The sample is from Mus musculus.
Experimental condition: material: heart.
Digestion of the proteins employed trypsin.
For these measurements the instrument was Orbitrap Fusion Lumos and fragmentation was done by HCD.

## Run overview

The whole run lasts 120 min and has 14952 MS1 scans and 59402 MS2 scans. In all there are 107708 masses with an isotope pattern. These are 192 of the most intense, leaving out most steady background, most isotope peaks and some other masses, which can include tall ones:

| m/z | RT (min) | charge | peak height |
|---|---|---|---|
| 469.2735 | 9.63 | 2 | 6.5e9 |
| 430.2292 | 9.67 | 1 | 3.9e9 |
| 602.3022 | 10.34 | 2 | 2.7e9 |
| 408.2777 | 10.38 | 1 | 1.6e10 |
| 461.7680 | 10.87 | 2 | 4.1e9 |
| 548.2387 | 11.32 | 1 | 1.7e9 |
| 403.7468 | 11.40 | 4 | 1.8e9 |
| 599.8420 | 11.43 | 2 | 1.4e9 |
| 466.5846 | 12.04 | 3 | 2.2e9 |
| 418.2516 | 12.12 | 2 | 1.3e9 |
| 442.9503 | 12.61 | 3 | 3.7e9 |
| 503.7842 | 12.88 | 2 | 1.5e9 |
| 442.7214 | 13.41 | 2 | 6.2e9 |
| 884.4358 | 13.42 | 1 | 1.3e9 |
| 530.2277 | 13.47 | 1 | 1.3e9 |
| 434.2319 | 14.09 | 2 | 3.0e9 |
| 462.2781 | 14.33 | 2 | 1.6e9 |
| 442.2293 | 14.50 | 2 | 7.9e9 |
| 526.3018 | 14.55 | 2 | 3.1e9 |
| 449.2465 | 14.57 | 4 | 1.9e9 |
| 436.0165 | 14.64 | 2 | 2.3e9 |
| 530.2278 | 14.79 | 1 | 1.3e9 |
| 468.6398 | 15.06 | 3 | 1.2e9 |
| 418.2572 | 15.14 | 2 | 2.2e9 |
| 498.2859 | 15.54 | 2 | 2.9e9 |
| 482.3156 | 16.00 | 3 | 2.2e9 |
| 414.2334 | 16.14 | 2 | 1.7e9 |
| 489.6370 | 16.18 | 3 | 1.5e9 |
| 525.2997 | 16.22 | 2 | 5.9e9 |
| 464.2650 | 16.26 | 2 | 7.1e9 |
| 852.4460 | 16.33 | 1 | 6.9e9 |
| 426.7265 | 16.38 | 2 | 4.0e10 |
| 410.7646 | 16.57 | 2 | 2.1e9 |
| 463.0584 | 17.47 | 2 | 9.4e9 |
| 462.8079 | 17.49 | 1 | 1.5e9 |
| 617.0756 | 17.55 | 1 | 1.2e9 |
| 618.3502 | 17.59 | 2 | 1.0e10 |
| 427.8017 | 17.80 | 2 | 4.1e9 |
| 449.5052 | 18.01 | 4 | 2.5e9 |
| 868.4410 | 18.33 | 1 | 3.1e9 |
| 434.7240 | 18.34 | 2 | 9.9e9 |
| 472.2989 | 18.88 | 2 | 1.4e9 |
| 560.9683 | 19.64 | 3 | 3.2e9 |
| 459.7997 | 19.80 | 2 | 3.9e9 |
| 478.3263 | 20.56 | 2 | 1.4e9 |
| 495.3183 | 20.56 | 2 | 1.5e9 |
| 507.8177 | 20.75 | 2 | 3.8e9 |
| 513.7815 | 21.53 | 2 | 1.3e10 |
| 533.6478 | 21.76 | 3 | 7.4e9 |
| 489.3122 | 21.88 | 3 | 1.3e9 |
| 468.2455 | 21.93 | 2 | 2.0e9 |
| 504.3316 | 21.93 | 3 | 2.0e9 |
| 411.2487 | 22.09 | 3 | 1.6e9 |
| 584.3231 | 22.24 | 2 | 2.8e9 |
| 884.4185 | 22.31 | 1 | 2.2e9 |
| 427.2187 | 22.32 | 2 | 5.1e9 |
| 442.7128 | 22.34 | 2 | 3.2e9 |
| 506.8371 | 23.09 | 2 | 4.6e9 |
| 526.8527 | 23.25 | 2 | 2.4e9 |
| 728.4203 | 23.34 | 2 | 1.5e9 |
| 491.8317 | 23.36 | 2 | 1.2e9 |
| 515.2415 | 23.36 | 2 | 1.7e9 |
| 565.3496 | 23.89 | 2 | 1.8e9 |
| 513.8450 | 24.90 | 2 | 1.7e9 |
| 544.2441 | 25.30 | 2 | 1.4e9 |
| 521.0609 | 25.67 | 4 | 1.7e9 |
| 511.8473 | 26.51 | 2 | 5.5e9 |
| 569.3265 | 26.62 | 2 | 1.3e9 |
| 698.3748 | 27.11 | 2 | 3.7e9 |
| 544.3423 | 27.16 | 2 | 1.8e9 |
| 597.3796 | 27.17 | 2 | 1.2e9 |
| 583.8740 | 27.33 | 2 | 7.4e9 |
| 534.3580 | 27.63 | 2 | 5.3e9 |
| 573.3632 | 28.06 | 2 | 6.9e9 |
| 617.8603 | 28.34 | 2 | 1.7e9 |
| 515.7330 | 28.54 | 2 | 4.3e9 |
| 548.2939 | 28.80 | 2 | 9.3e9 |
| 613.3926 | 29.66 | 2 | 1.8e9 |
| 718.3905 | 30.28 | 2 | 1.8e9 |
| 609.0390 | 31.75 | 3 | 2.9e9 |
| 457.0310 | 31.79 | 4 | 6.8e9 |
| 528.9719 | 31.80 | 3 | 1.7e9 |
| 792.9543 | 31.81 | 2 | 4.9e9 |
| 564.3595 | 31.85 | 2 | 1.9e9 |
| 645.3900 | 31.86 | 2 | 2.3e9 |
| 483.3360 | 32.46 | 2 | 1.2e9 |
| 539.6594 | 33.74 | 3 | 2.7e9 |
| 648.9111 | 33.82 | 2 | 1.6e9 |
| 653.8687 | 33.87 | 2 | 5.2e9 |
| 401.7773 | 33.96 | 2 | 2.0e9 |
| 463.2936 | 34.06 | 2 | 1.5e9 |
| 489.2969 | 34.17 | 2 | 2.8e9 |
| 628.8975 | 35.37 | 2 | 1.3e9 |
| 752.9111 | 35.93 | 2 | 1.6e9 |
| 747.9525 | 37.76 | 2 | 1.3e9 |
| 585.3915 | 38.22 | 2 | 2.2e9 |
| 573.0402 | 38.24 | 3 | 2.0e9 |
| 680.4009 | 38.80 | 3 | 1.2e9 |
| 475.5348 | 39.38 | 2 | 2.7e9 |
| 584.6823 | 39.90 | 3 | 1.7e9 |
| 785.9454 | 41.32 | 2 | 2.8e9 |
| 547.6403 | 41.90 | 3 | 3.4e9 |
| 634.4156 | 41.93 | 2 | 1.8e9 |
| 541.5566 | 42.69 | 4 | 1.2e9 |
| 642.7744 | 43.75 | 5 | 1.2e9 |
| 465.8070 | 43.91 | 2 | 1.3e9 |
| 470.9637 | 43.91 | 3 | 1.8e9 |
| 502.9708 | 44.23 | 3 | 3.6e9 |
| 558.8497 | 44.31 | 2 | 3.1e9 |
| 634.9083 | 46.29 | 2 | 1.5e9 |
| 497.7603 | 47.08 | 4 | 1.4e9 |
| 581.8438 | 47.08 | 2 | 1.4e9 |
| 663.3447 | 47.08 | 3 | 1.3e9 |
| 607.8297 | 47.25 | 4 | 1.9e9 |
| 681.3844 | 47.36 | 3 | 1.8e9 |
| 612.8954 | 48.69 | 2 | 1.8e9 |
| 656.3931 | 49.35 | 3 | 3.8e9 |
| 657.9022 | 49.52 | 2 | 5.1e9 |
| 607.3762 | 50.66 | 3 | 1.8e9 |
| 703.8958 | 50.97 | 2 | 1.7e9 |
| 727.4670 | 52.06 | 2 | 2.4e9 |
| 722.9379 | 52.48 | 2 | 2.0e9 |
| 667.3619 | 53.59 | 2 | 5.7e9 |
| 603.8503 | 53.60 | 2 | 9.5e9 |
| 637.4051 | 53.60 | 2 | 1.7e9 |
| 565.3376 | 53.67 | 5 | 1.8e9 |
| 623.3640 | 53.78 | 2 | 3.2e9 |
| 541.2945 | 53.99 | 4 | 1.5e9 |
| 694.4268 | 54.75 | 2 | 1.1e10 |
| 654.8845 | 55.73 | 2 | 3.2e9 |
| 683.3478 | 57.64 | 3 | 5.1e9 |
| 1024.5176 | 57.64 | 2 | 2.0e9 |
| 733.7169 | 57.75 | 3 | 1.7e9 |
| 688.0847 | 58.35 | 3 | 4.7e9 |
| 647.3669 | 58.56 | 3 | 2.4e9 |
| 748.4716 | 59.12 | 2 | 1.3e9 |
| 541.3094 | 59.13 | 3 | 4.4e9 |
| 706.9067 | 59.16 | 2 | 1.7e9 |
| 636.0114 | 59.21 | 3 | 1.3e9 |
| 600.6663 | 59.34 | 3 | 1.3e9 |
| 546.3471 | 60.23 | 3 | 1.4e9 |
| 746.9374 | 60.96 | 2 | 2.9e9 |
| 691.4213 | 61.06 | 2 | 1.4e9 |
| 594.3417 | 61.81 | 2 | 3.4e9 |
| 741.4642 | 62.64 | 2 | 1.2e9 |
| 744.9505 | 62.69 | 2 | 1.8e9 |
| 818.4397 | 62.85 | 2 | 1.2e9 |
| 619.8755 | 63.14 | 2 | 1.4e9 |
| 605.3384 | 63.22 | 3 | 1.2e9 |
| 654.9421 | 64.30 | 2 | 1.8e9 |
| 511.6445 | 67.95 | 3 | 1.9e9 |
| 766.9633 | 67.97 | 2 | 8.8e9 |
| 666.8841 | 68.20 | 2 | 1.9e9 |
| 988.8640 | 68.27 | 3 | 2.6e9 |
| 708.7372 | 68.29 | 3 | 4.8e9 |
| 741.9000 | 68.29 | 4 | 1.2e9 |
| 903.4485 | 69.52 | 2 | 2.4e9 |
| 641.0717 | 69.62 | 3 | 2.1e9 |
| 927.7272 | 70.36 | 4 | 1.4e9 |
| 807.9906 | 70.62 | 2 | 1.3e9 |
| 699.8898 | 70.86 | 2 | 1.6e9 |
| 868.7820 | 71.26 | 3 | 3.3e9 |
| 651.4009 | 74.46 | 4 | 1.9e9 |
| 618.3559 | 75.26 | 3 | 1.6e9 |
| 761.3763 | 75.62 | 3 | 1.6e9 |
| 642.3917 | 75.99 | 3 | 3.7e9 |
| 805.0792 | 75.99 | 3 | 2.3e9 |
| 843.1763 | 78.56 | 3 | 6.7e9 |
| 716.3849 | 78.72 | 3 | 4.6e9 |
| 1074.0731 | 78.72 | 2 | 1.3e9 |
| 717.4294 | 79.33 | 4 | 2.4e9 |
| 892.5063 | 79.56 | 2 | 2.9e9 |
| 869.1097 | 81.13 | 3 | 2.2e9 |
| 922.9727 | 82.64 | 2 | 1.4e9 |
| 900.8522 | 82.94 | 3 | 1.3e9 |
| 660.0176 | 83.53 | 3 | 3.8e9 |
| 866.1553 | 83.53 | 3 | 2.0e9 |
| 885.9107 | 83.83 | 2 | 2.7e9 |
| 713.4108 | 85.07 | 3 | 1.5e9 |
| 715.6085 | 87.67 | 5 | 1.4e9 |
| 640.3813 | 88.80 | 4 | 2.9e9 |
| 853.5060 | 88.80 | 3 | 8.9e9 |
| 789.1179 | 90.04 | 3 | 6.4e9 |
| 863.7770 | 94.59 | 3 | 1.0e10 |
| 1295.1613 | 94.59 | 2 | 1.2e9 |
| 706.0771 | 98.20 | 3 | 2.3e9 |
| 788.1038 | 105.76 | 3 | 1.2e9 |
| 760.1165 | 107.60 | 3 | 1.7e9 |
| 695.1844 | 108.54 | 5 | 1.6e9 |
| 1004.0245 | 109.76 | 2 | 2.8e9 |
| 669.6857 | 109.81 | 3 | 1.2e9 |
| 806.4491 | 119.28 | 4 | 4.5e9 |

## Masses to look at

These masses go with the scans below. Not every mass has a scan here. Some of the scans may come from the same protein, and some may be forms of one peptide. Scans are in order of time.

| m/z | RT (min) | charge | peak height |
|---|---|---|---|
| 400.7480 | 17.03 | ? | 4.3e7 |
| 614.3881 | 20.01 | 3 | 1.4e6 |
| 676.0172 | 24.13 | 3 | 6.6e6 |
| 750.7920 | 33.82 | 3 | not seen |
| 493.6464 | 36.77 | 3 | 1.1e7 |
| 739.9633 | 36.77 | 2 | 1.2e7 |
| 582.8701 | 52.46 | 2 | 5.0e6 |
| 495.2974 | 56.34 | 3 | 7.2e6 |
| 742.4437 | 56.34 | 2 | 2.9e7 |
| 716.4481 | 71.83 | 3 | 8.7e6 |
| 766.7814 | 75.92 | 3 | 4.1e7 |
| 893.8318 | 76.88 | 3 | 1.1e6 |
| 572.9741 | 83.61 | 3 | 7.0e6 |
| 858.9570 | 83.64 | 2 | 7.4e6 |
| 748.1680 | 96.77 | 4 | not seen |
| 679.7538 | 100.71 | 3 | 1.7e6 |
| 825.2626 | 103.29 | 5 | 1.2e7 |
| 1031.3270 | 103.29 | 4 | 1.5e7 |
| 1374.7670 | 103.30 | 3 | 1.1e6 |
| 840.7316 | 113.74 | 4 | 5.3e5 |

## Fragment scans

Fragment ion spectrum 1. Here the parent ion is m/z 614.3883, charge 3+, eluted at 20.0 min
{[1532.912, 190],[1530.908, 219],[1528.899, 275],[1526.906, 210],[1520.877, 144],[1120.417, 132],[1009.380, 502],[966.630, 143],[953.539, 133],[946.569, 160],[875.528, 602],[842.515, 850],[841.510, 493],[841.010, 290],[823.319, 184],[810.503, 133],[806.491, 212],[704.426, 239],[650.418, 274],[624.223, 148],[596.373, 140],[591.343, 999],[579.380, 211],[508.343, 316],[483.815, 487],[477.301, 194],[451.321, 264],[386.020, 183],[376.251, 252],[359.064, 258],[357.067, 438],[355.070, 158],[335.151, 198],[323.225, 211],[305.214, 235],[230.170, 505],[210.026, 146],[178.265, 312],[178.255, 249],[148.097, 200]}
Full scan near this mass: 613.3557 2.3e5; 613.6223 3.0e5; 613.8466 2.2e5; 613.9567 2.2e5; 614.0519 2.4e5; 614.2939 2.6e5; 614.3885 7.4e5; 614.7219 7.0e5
Peak labels: 305.214 tag ion; 451.321 y1; 483.815 b4 2+; 508.343 y2; 579.380 y3; 596.373 b6 2+; 650.418 y4; 875.528 y6; 946.569 y7; 966.630 b4
Peptide call: [TMTpro]-GTK[TMTpro]APQAAGK[TMTpro] (0.99)
Another precursor seems to contribute: [TMTpro]-ATNLQGEAQC[Carbamidomethyl]EC[Carbamidomethyl]R (3+, m/z 614.29): 335.151 y2; 477.301 b2; 591.343 b3; 624.223 y4; 704.426 b4; 823.319 y6; 1009.380 y8

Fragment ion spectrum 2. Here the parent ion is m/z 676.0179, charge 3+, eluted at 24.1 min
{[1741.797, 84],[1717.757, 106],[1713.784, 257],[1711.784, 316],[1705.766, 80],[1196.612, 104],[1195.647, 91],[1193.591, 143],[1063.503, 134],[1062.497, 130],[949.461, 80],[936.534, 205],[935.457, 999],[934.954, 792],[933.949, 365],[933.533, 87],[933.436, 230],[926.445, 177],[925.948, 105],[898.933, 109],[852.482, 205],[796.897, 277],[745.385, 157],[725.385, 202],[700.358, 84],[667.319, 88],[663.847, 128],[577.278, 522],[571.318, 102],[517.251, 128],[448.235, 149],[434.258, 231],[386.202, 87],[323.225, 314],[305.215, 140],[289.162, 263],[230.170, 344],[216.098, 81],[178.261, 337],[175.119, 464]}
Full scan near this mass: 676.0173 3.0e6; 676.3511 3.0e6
Peak labels: 175.119 y1; 305.215 tag ion; 386.202 b4 2+; 434.258 b1; 448.235 y3; 571.318 b2; 577.278 y4; 663.847 y8 2+; 700.358 b3; 725.385 b7 2+; 796.897 y10 2+
Peptide call: [TMTpro]-EHEAMK[TMTpro]DELC[Carbamidomethyl]R (0.99)

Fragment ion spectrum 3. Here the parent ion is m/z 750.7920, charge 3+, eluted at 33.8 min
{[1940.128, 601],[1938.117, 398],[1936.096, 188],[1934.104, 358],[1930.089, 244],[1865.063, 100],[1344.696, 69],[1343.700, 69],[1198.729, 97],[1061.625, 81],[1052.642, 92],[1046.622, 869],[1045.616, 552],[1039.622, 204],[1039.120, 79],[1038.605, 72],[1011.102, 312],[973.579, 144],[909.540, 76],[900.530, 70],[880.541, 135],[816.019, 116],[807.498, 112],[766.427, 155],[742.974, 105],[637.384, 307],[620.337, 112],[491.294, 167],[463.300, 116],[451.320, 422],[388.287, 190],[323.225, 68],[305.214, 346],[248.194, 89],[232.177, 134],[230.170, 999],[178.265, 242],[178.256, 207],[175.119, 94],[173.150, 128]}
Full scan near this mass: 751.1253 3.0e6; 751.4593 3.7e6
Peak labels: 305.214 tag ion; 451.320 y1; 463.300 a1; 491.294 b1; 620.337 b2; 637.384 y3; 742.974 b4 2+; 766.427 y4; 807.498 b5 2+; 816.019 y6 2+; 880.541 y7 2+; 900.530 b7 2+; 1052.642 b3; 1198.729 y5
Peptide call: [TMTpro]-WEK[TMTpro]K[TMTpro]EGEK[TMTpro] (0.99)

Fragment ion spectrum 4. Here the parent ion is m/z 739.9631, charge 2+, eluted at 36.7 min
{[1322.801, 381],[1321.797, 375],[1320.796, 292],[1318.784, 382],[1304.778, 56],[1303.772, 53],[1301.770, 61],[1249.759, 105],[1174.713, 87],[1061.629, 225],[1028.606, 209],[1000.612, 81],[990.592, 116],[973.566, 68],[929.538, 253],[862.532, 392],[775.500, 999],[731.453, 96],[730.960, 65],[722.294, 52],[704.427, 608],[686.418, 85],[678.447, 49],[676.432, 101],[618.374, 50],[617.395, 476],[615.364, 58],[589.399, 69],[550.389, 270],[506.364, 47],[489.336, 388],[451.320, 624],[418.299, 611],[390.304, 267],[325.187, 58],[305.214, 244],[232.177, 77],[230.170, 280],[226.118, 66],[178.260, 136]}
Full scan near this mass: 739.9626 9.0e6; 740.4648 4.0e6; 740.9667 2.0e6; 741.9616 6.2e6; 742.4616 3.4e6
Peak labels: 226.118 int(PQ); 305.214 tag ion; 325.187 int(PQV); 390.304 a1; 418.299 b1; 451.320 y1; 489.336 b2; 550.389 y2; 589.399 a3; 617.395 b3; 676.432 a4; 678.447 y3; 686.418 b4-H2O; 704.427 b4; 730.960 precursor-H2O 2+; 731.453 precursor-NH3 2+; 775.500 y4; 862.532 y5; 929.538 b6; 973.566 y6-NH3; 990.592 y6; 1000.612 a7; 1028.606 b7; 1061.629 y7
Peptide call: [TMTpro]-LAQSPQVK[TMTpro] (0.99)

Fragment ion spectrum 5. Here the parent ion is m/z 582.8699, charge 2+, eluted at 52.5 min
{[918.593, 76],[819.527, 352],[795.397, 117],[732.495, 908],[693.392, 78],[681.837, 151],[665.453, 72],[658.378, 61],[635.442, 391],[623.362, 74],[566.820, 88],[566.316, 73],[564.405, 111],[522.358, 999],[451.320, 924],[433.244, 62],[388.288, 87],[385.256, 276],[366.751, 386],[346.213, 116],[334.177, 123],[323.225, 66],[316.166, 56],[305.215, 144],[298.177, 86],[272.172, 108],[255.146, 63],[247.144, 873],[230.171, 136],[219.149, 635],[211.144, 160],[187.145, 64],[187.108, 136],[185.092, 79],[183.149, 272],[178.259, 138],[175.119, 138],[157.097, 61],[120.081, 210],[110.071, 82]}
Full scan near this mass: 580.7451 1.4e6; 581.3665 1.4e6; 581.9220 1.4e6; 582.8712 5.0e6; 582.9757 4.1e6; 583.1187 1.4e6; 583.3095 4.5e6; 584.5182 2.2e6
Peak labels: 120.081 imm. F; 157.097 int(SP-CO); 183.149 int(PL-CO); 185.092 int(SP); 187.108 int(VS); 211.144 int(PL); 219.149 a2; 247.144 b2; 298.177 int(SPL); 305.215 tag ion; 316.166 int(FVS-H2O); 334.177 int(FVS); 346.213 b3; 366.751 y4 2+; 433.244 b4; 451.320 y1; 522.358 y2; 635.442 y3; 732.495 y4; 819.527 y5; 918.593 y6
Peptide call: VFVSPLAK[TMTpro] (0.99)

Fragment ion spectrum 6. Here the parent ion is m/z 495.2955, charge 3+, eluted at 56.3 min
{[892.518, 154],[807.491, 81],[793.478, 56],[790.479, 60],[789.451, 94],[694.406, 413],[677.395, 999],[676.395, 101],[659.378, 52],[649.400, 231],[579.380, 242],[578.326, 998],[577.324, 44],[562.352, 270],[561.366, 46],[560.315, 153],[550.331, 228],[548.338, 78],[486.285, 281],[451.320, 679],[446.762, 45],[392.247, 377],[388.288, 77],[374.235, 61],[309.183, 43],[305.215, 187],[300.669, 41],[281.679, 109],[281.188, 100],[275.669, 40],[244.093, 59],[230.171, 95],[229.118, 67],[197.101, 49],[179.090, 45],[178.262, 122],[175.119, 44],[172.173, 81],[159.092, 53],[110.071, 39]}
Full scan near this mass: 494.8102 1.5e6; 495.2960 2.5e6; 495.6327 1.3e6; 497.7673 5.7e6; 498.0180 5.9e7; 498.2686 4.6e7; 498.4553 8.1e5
Peak labels: 159.092 imm. W; 229.118 int(ID); 244.093 int(DQ); 281.679 y2-NH3 2+; 305.215 tag ion; 392.247 b1; 451.320 y1; 550.331 a2; 560.315 b2-H2O; 561.366 y2-H2O; 562.352 y2-NH3; 578.326 b2; 579.380 y2; 649.400 a3; 659.378 b3-H2O; 676.395 y3-H2O; 677.395 b3; 694.406 y3; 790.479 b4; 807.491 y4
Peptide call: [TMTpro]-SWVIDQK[TMTpro] (0.95)

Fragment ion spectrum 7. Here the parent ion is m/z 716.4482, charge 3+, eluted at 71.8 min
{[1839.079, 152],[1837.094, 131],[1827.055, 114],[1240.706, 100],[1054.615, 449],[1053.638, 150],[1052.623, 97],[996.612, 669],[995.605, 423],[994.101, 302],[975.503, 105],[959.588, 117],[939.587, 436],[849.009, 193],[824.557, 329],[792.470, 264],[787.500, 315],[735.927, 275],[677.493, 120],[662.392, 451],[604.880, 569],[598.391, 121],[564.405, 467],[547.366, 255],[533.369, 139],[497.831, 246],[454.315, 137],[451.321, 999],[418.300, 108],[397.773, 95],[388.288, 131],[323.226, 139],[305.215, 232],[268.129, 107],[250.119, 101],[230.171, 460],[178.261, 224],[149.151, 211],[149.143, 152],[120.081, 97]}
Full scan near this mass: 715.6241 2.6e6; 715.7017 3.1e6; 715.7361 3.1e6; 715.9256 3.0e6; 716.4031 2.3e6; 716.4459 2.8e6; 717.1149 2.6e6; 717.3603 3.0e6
Peak labels: 120.081 imm. F; 305.215 tag ion; 397.773 b2 2+; 451.321 y1; 454.315 b3 2+; 497.831 b4 2+; 547.366 b5 2+; 564.405 y2; 604.880 b6 2+; 662.392 b7 2+; 677.493 y3; 735.927 b8 2+; 792.470 b9 2+; 824.557 y4; 849.009 b10 2+; 939.587 y5; 1054.615 y6; 1240.706 y8
Peptide call: [TMTpro]-GK[TMTpro]ISVN[Deamidated]DFIIK[TMTpro] (0.99)

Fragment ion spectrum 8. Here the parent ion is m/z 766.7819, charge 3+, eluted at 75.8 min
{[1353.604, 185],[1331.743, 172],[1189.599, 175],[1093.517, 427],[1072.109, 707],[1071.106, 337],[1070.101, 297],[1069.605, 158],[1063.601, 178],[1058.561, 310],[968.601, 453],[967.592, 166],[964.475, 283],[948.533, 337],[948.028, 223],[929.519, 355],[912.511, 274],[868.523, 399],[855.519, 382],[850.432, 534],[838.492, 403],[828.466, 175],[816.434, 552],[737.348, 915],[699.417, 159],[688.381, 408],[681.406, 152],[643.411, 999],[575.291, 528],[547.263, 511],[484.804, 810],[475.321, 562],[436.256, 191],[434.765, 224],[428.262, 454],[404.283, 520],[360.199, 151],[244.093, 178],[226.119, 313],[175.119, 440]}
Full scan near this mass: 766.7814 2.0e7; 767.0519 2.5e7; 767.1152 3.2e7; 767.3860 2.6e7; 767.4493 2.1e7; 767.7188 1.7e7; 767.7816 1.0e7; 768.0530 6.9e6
Peak labels: 175.119 y1; 226.119 int(PAG); 404.283 b1; 428.262 y7 2+; 475.321 b2; 484.804 y8 2+; 643.411 b4; 681.406 int(PISNIR); 828.466 y15 2+; 838.492 y7-NH3; 855.519 y7; 868.523 b7; 912.511 y17 2+; 948.028 y18 2+; 948.533 y18 2+ M+1; 967.592 b8; 968.601 y8; 1331.743 y11
Peptide call: [TMTpro]-VAPAPAGVFTDIPISNIRR (0.90)

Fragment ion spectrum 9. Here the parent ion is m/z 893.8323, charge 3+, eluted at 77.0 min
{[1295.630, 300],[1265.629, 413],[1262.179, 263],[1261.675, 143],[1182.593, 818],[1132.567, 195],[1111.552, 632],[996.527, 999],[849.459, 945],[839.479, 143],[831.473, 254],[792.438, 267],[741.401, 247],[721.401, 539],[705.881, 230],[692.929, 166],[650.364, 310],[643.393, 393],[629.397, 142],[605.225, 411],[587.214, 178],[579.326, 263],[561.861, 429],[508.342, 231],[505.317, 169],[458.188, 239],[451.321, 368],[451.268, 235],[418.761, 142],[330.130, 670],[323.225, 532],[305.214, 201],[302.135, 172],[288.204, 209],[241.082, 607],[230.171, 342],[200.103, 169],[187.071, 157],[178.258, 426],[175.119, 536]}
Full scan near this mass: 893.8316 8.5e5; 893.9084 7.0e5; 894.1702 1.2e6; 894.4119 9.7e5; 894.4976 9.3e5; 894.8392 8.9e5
Peak labels: 175.119 y1; 288.204 y2; 305.214 tag ion; 505.317 b4 2+; 561.861 b5 2+; 643.393 b6 2+; 692.929 b7 2+; 831.473 y7; 1132.567 y10; 1295.630 y11
Peptide call: [TMTpro]-K[TMTpro]GNTLYVYGEDMTPTLLR (0.90)

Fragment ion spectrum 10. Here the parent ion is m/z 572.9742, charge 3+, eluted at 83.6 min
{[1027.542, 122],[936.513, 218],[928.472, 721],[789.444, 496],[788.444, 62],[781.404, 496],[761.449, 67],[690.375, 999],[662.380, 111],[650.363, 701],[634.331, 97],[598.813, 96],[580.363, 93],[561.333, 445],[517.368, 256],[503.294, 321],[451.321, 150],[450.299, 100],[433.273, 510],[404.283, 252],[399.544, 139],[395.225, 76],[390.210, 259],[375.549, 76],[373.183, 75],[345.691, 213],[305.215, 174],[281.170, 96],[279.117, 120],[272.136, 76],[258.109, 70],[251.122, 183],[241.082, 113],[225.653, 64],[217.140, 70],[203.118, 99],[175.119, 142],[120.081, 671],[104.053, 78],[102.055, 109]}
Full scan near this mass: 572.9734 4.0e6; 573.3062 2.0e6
Peak labels: 102.055 imm. E; 104.053 imm. M; 120.081 imm. F; 175.119 y1; 251.122 int(FM-CO); 258.109 int(QE); 272.136 y2-NH3; 279.117 int(FM); 305.215 tag ion; 373.183 y3-NH3; 390.210 y3; 433.273 b1; 503.294 y4; 561.333 b2; 650.363 y5; 662.380 a3; 690.375 b3; 761.449 a4; 781.404 y6; 789.444 b4; 928.472 y7; 936.513 b5; 1027.542 y8
Peptide call: [TMTpro]-QQEVFMFLTNR (0.99)

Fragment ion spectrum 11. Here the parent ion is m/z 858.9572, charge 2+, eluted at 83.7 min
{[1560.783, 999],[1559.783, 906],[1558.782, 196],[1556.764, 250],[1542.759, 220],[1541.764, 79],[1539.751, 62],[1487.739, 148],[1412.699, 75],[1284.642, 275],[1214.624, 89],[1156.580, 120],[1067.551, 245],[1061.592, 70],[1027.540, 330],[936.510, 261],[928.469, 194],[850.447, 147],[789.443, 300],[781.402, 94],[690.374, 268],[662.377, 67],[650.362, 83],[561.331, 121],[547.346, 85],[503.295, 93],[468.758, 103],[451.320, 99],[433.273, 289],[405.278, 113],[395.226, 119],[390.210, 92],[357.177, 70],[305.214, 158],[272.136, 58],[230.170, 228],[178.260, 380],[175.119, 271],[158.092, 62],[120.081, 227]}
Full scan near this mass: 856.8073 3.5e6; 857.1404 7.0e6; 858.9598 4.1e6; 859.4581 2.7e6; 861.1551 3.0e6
The same neutral mass as scan 10, in a different charge state and at about the same time. Shared peaks include scan 10's b5, y1, y3, y4, y5, y6, y7 and y8.
Peak labels: 120.081 imm. F; 158.092 y1-NH3; 175.119 y1; 272.136 y2-NH3; 305.214 tag ion; 357.177 int(QEV); 390.210 y3; 405.278 a1; 433.273 b1; 503.295 y4; 561.331 b2; 650.362 y5; 662.377 a3; 690.374 b3; 781.402 y6; 789.443 b4; 850.447 precursor-NH3 2+; 928.469 y7; 936.510 b5; 1027.540 y8; 1067.551 b6; 1156.580 y9; 1214.624 b7; 1284.642 y10
Peptide call: [TMTpro]-QQEVFMFLTNR (0.99)

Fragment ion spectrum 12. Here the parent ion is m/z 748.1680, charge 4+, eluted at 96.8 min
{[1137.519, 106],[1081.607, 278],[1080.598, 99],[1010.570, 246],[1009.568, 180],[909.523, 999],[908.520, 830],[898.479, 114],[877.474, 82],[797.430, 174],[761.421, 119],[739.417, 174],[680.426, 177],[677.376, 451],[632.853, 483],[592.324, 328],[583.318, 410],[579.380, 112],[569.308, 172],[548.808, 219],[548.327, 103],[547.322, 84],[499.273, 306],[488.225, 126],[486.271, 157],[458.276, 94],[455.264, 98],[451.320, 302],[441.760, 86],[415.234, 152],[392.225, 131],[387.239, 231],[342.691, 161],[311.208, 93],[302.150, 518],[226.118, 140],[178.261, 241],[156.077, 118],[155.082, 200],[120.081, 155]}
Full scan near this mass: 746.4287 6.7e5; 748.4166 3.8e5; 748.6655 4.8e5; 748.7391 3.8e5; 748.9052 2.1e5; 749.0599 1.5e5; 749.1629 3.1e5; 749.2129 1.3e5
Peak labels: 120.081 imm. F; 156.077 y1; 226.118 int(PAG); 342.691 b3 2+; 392.225 b4 2+; 441.760 b5 2+; 488.225 y4; 499.273 b6 2+; 547.322 b2; 548.808 b7 2+; 583.318 b8-H2O 2+; 592.324 b8 2+; 632.853 b9-H2O 2+; 677.376 b10 2+; 761.421 b12-H2O 2+; 797.430 y7; 898.479 y8
Peptide call: [TMTpro]-QNHVVDVSVAVSTPAGLITPIVFNAH (0.90)

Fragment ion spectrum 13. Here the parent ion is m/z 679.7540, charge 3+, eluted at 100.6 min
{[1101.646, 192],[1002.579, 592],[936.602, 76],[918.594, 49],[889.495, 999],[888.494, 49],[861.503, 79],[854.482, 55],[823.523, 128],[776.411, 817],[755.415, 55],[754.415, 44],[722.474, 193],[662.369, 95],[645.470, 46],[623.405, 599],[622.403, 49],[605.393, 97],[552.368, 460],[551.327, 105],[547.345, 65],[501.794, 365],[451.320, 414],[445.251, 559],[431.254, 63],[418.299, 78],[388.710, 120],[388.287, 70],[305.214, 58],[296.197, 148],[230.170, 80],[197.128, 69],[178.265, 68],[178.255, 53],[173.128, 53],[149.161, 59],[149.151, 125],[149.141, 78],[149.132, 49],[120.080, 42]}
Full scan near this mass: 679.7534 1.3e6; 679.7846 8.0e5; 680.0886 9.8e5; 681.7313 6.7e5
Peak labels: 305.214 tag ion; 418.299 b1; 451.320 y1; 547.345 b2; 552.368 y2; 605.393 y3-H2O; 623.405 y3; 662.369 b3; 722.474 y4; 776.411 b4; 823.523 y5; 861.503 a5; 889.495 b5; 918.594 y6-H2O; 936.602 y6; 1002.579 b6; 1101.646 b7
Peptide call: [TMTpro]-LEDNLLVLTVATK[TMTpro] (0.99)

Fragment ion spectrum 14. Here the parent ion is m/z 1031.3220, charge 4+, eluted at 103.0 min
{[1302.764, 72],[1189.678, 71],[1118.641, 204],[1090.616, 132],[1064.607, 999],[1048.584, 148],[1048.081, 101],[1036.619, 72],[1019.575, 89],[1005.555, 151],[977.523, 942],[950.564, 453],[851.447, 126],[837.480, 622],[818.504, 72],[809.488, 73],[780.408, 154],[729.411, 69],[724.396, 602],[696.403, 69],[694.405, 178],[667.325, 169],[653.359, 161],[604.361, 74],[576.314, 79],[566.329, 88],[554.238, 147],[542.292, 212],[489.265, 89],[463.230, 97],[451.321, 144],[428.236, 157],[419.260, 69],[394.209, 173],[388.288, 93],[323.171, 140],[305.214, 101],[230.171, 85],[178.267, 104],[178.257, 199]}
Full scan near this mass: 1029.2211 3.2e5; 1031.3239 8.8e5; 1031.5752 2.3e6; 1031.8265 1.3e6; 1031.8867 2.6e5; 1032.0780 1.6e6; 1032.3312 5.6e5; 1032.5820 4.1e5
Peak labels: 305.214 tag ion; 323.171 int(PPQ); 394.209 int(PPQA); 419.260 b1; 451.321 y1; 489.265 y6 2+; 554.238 int(PPQAC[Carbamidomethyl]); 566.329 b2; 653.359 b3; 667.325 int(PPQAC[Carbamidomethyl]I); 694.405 y3; 696.403 a4; 724.396 b4; 809.488 y9-H2O 2+; 818.504 y9 2+; 837.480 b5; 950.564 b6; 977.523 y6; 1019.575 y13 2+; 1036.619 a7; 1048.081 y14 2+; 1048.584 y14 2+ M+1; 1064.607 b7; 1090.616 y7
Peptide call: [TMTpro]-NFSAIINPPQAC[Carbamidomethyl]ILAIGASEDK[TMTpro]LIPADNEK[TMTpro] (0.90)

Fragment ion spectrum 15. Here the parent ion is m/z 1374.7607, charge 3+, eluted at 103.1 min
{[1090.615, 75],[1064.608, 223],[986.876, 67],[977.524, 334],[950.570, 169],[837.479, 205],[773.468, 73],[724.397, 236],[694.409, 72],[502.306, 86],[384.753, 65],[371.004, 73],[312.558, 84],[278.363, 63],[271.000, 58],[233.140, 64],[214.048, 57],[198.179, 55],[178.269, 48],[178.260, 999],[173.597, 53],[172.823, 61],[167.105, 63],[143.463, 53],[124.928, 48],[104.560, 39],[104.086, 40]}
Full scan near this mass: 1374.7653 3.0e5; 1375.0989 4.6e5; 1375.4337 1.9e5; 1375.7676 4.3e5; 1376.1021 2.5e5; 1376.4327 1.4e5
Same neutral mass as scan 14, at another charge and at about the same time. The peaks in common include that scan's b4, b5, b6, b7, y3, y6 and y7.
Peak labels: 694.409 y3; 724.397 b4; 837.479 b5; 950.570 b6; 977.524 y6; 1064.608 b7; 1090.615 y7
Peptide call: [TMTpro]-NFSAIINPPQAC[Carbamidomethyl]ILAIGASEDK[TMTpro]LIPADNEK[TMTpro] (0.60)

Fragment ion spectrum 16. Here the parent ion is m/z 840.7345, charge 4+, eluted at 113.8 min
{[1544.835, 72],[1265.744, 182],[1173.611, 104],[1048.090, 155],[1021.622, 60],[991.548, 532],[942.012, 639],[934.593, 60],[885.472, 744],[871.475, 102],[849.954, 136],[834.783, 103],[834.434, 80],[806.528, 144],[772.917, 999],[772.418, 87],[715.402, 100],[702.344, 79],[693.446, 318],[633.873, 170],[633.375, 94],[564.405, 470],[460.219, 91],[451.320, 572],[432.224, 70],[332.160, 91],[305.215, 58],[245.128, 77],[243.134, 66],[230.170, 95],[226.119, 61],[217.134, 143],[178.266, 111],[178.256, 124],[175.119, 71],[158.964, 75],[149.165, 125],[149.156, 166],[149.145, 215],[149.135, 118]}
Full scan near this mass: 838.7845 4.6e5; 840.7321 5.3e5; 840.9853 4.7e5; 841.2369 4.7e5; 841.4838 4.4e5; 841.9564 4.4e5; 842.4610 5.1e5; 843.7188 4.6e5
Peak labels: 217.134 int(PF-CO); 226.119 int(PGA); 243.134 int(LE); 245.128 int(PF); 305.215 tag ion; 332.160 int(PFS); 451.320 y1; 460.219 int(PFSGA); 564.405 y2; 633.375 y9 2+; 633.873 b5 2+; 693.446 y3; 715.402 b6 2+; 772.917 b7 2+; 806.528 y4; 834.434 b4; 849.954 b9 2+; 885.472 b10 2+; 934.593 y6; 942.012 b11 2+; 991.548 b12 2+; 1021.622 y7; 1048.090 b13 2+; 1265.744 y9; 1544.835 b7
Peptide call: [TMTpro]-EWVDK[TMTpro]YDPGALVIPFSGALELK[TMTpro] (0.99)

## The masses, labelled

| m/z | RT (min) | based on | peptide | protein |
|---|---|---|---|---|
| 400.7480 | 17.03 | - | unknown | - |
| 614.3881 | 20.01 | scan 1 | [TMTpro]-GTK[TMTpro]APQAAGK[TMTpro] | Ola1 |
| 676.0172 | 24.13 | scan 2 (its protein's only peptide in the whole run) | [TMTpro]-EHEAMK[TMTpro]DELC[Carbamidomethyl]R | Mfap5 (rests on one peptide) |
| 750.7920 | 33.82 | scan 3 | [TMTpro]-WEK[TMTpro]K[TMTpro]EGEK[TMTpro] | Dlat |
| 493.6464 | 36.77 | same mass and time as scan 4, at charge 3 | [TMTpro]-LAQSPQVK[TMTpro] | Gart |
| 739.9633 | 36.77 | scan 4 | [TMTpro]-LAQSPQVK[TMTpro] | Gart |
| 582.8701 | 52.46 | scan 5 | VFVSPLAK[TMTpro] | Dlat |
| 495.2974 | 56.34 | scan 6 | [TMTpro]-SWVIDQK[TMTpro] | Ola1 |
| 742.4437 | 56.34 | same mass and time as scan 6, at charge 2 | [TMTpro]-SWVIDQK[TMTpro] | Ola1 |
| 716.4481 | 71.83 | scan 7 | [TMTpro]-GK[TMTpro]ISVN[Deamidated]DFIIK[TMTpro] | Dlat |
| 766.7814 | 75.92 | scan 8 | [TMTpro]-VAPAPAGVFTDIPISNIRR | Dlat |
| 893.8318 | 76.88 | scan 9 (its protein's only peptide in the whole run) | [TMTpro]-K[TMTpro]GNTLYVYGEDMTPTLLR | Nelfe (rests on one peptide) |
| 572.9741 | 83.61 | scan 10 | [TMTpro]-QQEVFMFLTNR | Plod1 |
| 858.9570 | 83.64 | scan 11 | [TMTpro]-QQEVFMFLTNR | Plod1 |
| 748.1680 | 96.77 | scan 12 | [TMTpro]-QNHVVDVSVAVSTPAGLITPIVFNAH | Dlat |
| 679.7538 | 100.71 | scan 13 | [TMTpro]-LEDNLLVLTVATK[TMTpro] | Plod1 |
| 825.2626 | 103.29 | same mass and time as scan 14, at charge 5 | [TMTpro]-NFSAIINPPQAC[Carbamidomethyl]ILAIGASEDK[TMTpro]LIPADNEK[TMTpro] | Dlat |
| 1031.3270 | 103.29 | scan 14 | [TMTpro]-NFSAIINPPQAC[Carbamidomethyl]ILAIGASEDK[TMTpro]LIPADNEK[TMTpro] | Dlat |
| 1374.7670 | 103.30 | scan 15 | [TMTpro]-NFSAIINPPQAC[Carbamidomethyl]ILAIGASEDK[TMTpro]LIPADNEK[TMTpro] (uncertain) | Dlat, if the peptide is right |
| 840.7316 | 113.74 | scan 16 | [TMTpro]-EWVDK[TMTpro]YDPGALVIPFSGALELK[TMTpro] | Ola1 |

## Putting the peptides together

- Scans 1, 6 and 16: 3 peptides of Obg-like ATPase 1 (Ola1, Q9CZ30). These scans cover residues 191-197, 249-270 and 324-333 of its 396 residues.
- Scans 3, 5, 7, 8, 12 and 14: 6 peptides of Dihydrolipoyllysine-residue acetyltransferase component of pyruvate dehydrogenase complex, mitochondrial (Dlat, Q8BMF4). These scans cover residues 110-117, 350-357, 407-425, 467-477, 500-525 and 570-599 of its 642 residues. Scan 15 may belong here too.
- Scans 10, 11 and 13: 2 peptides of Procollagen-lysine,2-oxoglutarate 5-dioxygenase 1 (Plod1, Q9R0E2). These scans cover residues 24-36 and 490-500 of its 728 residues.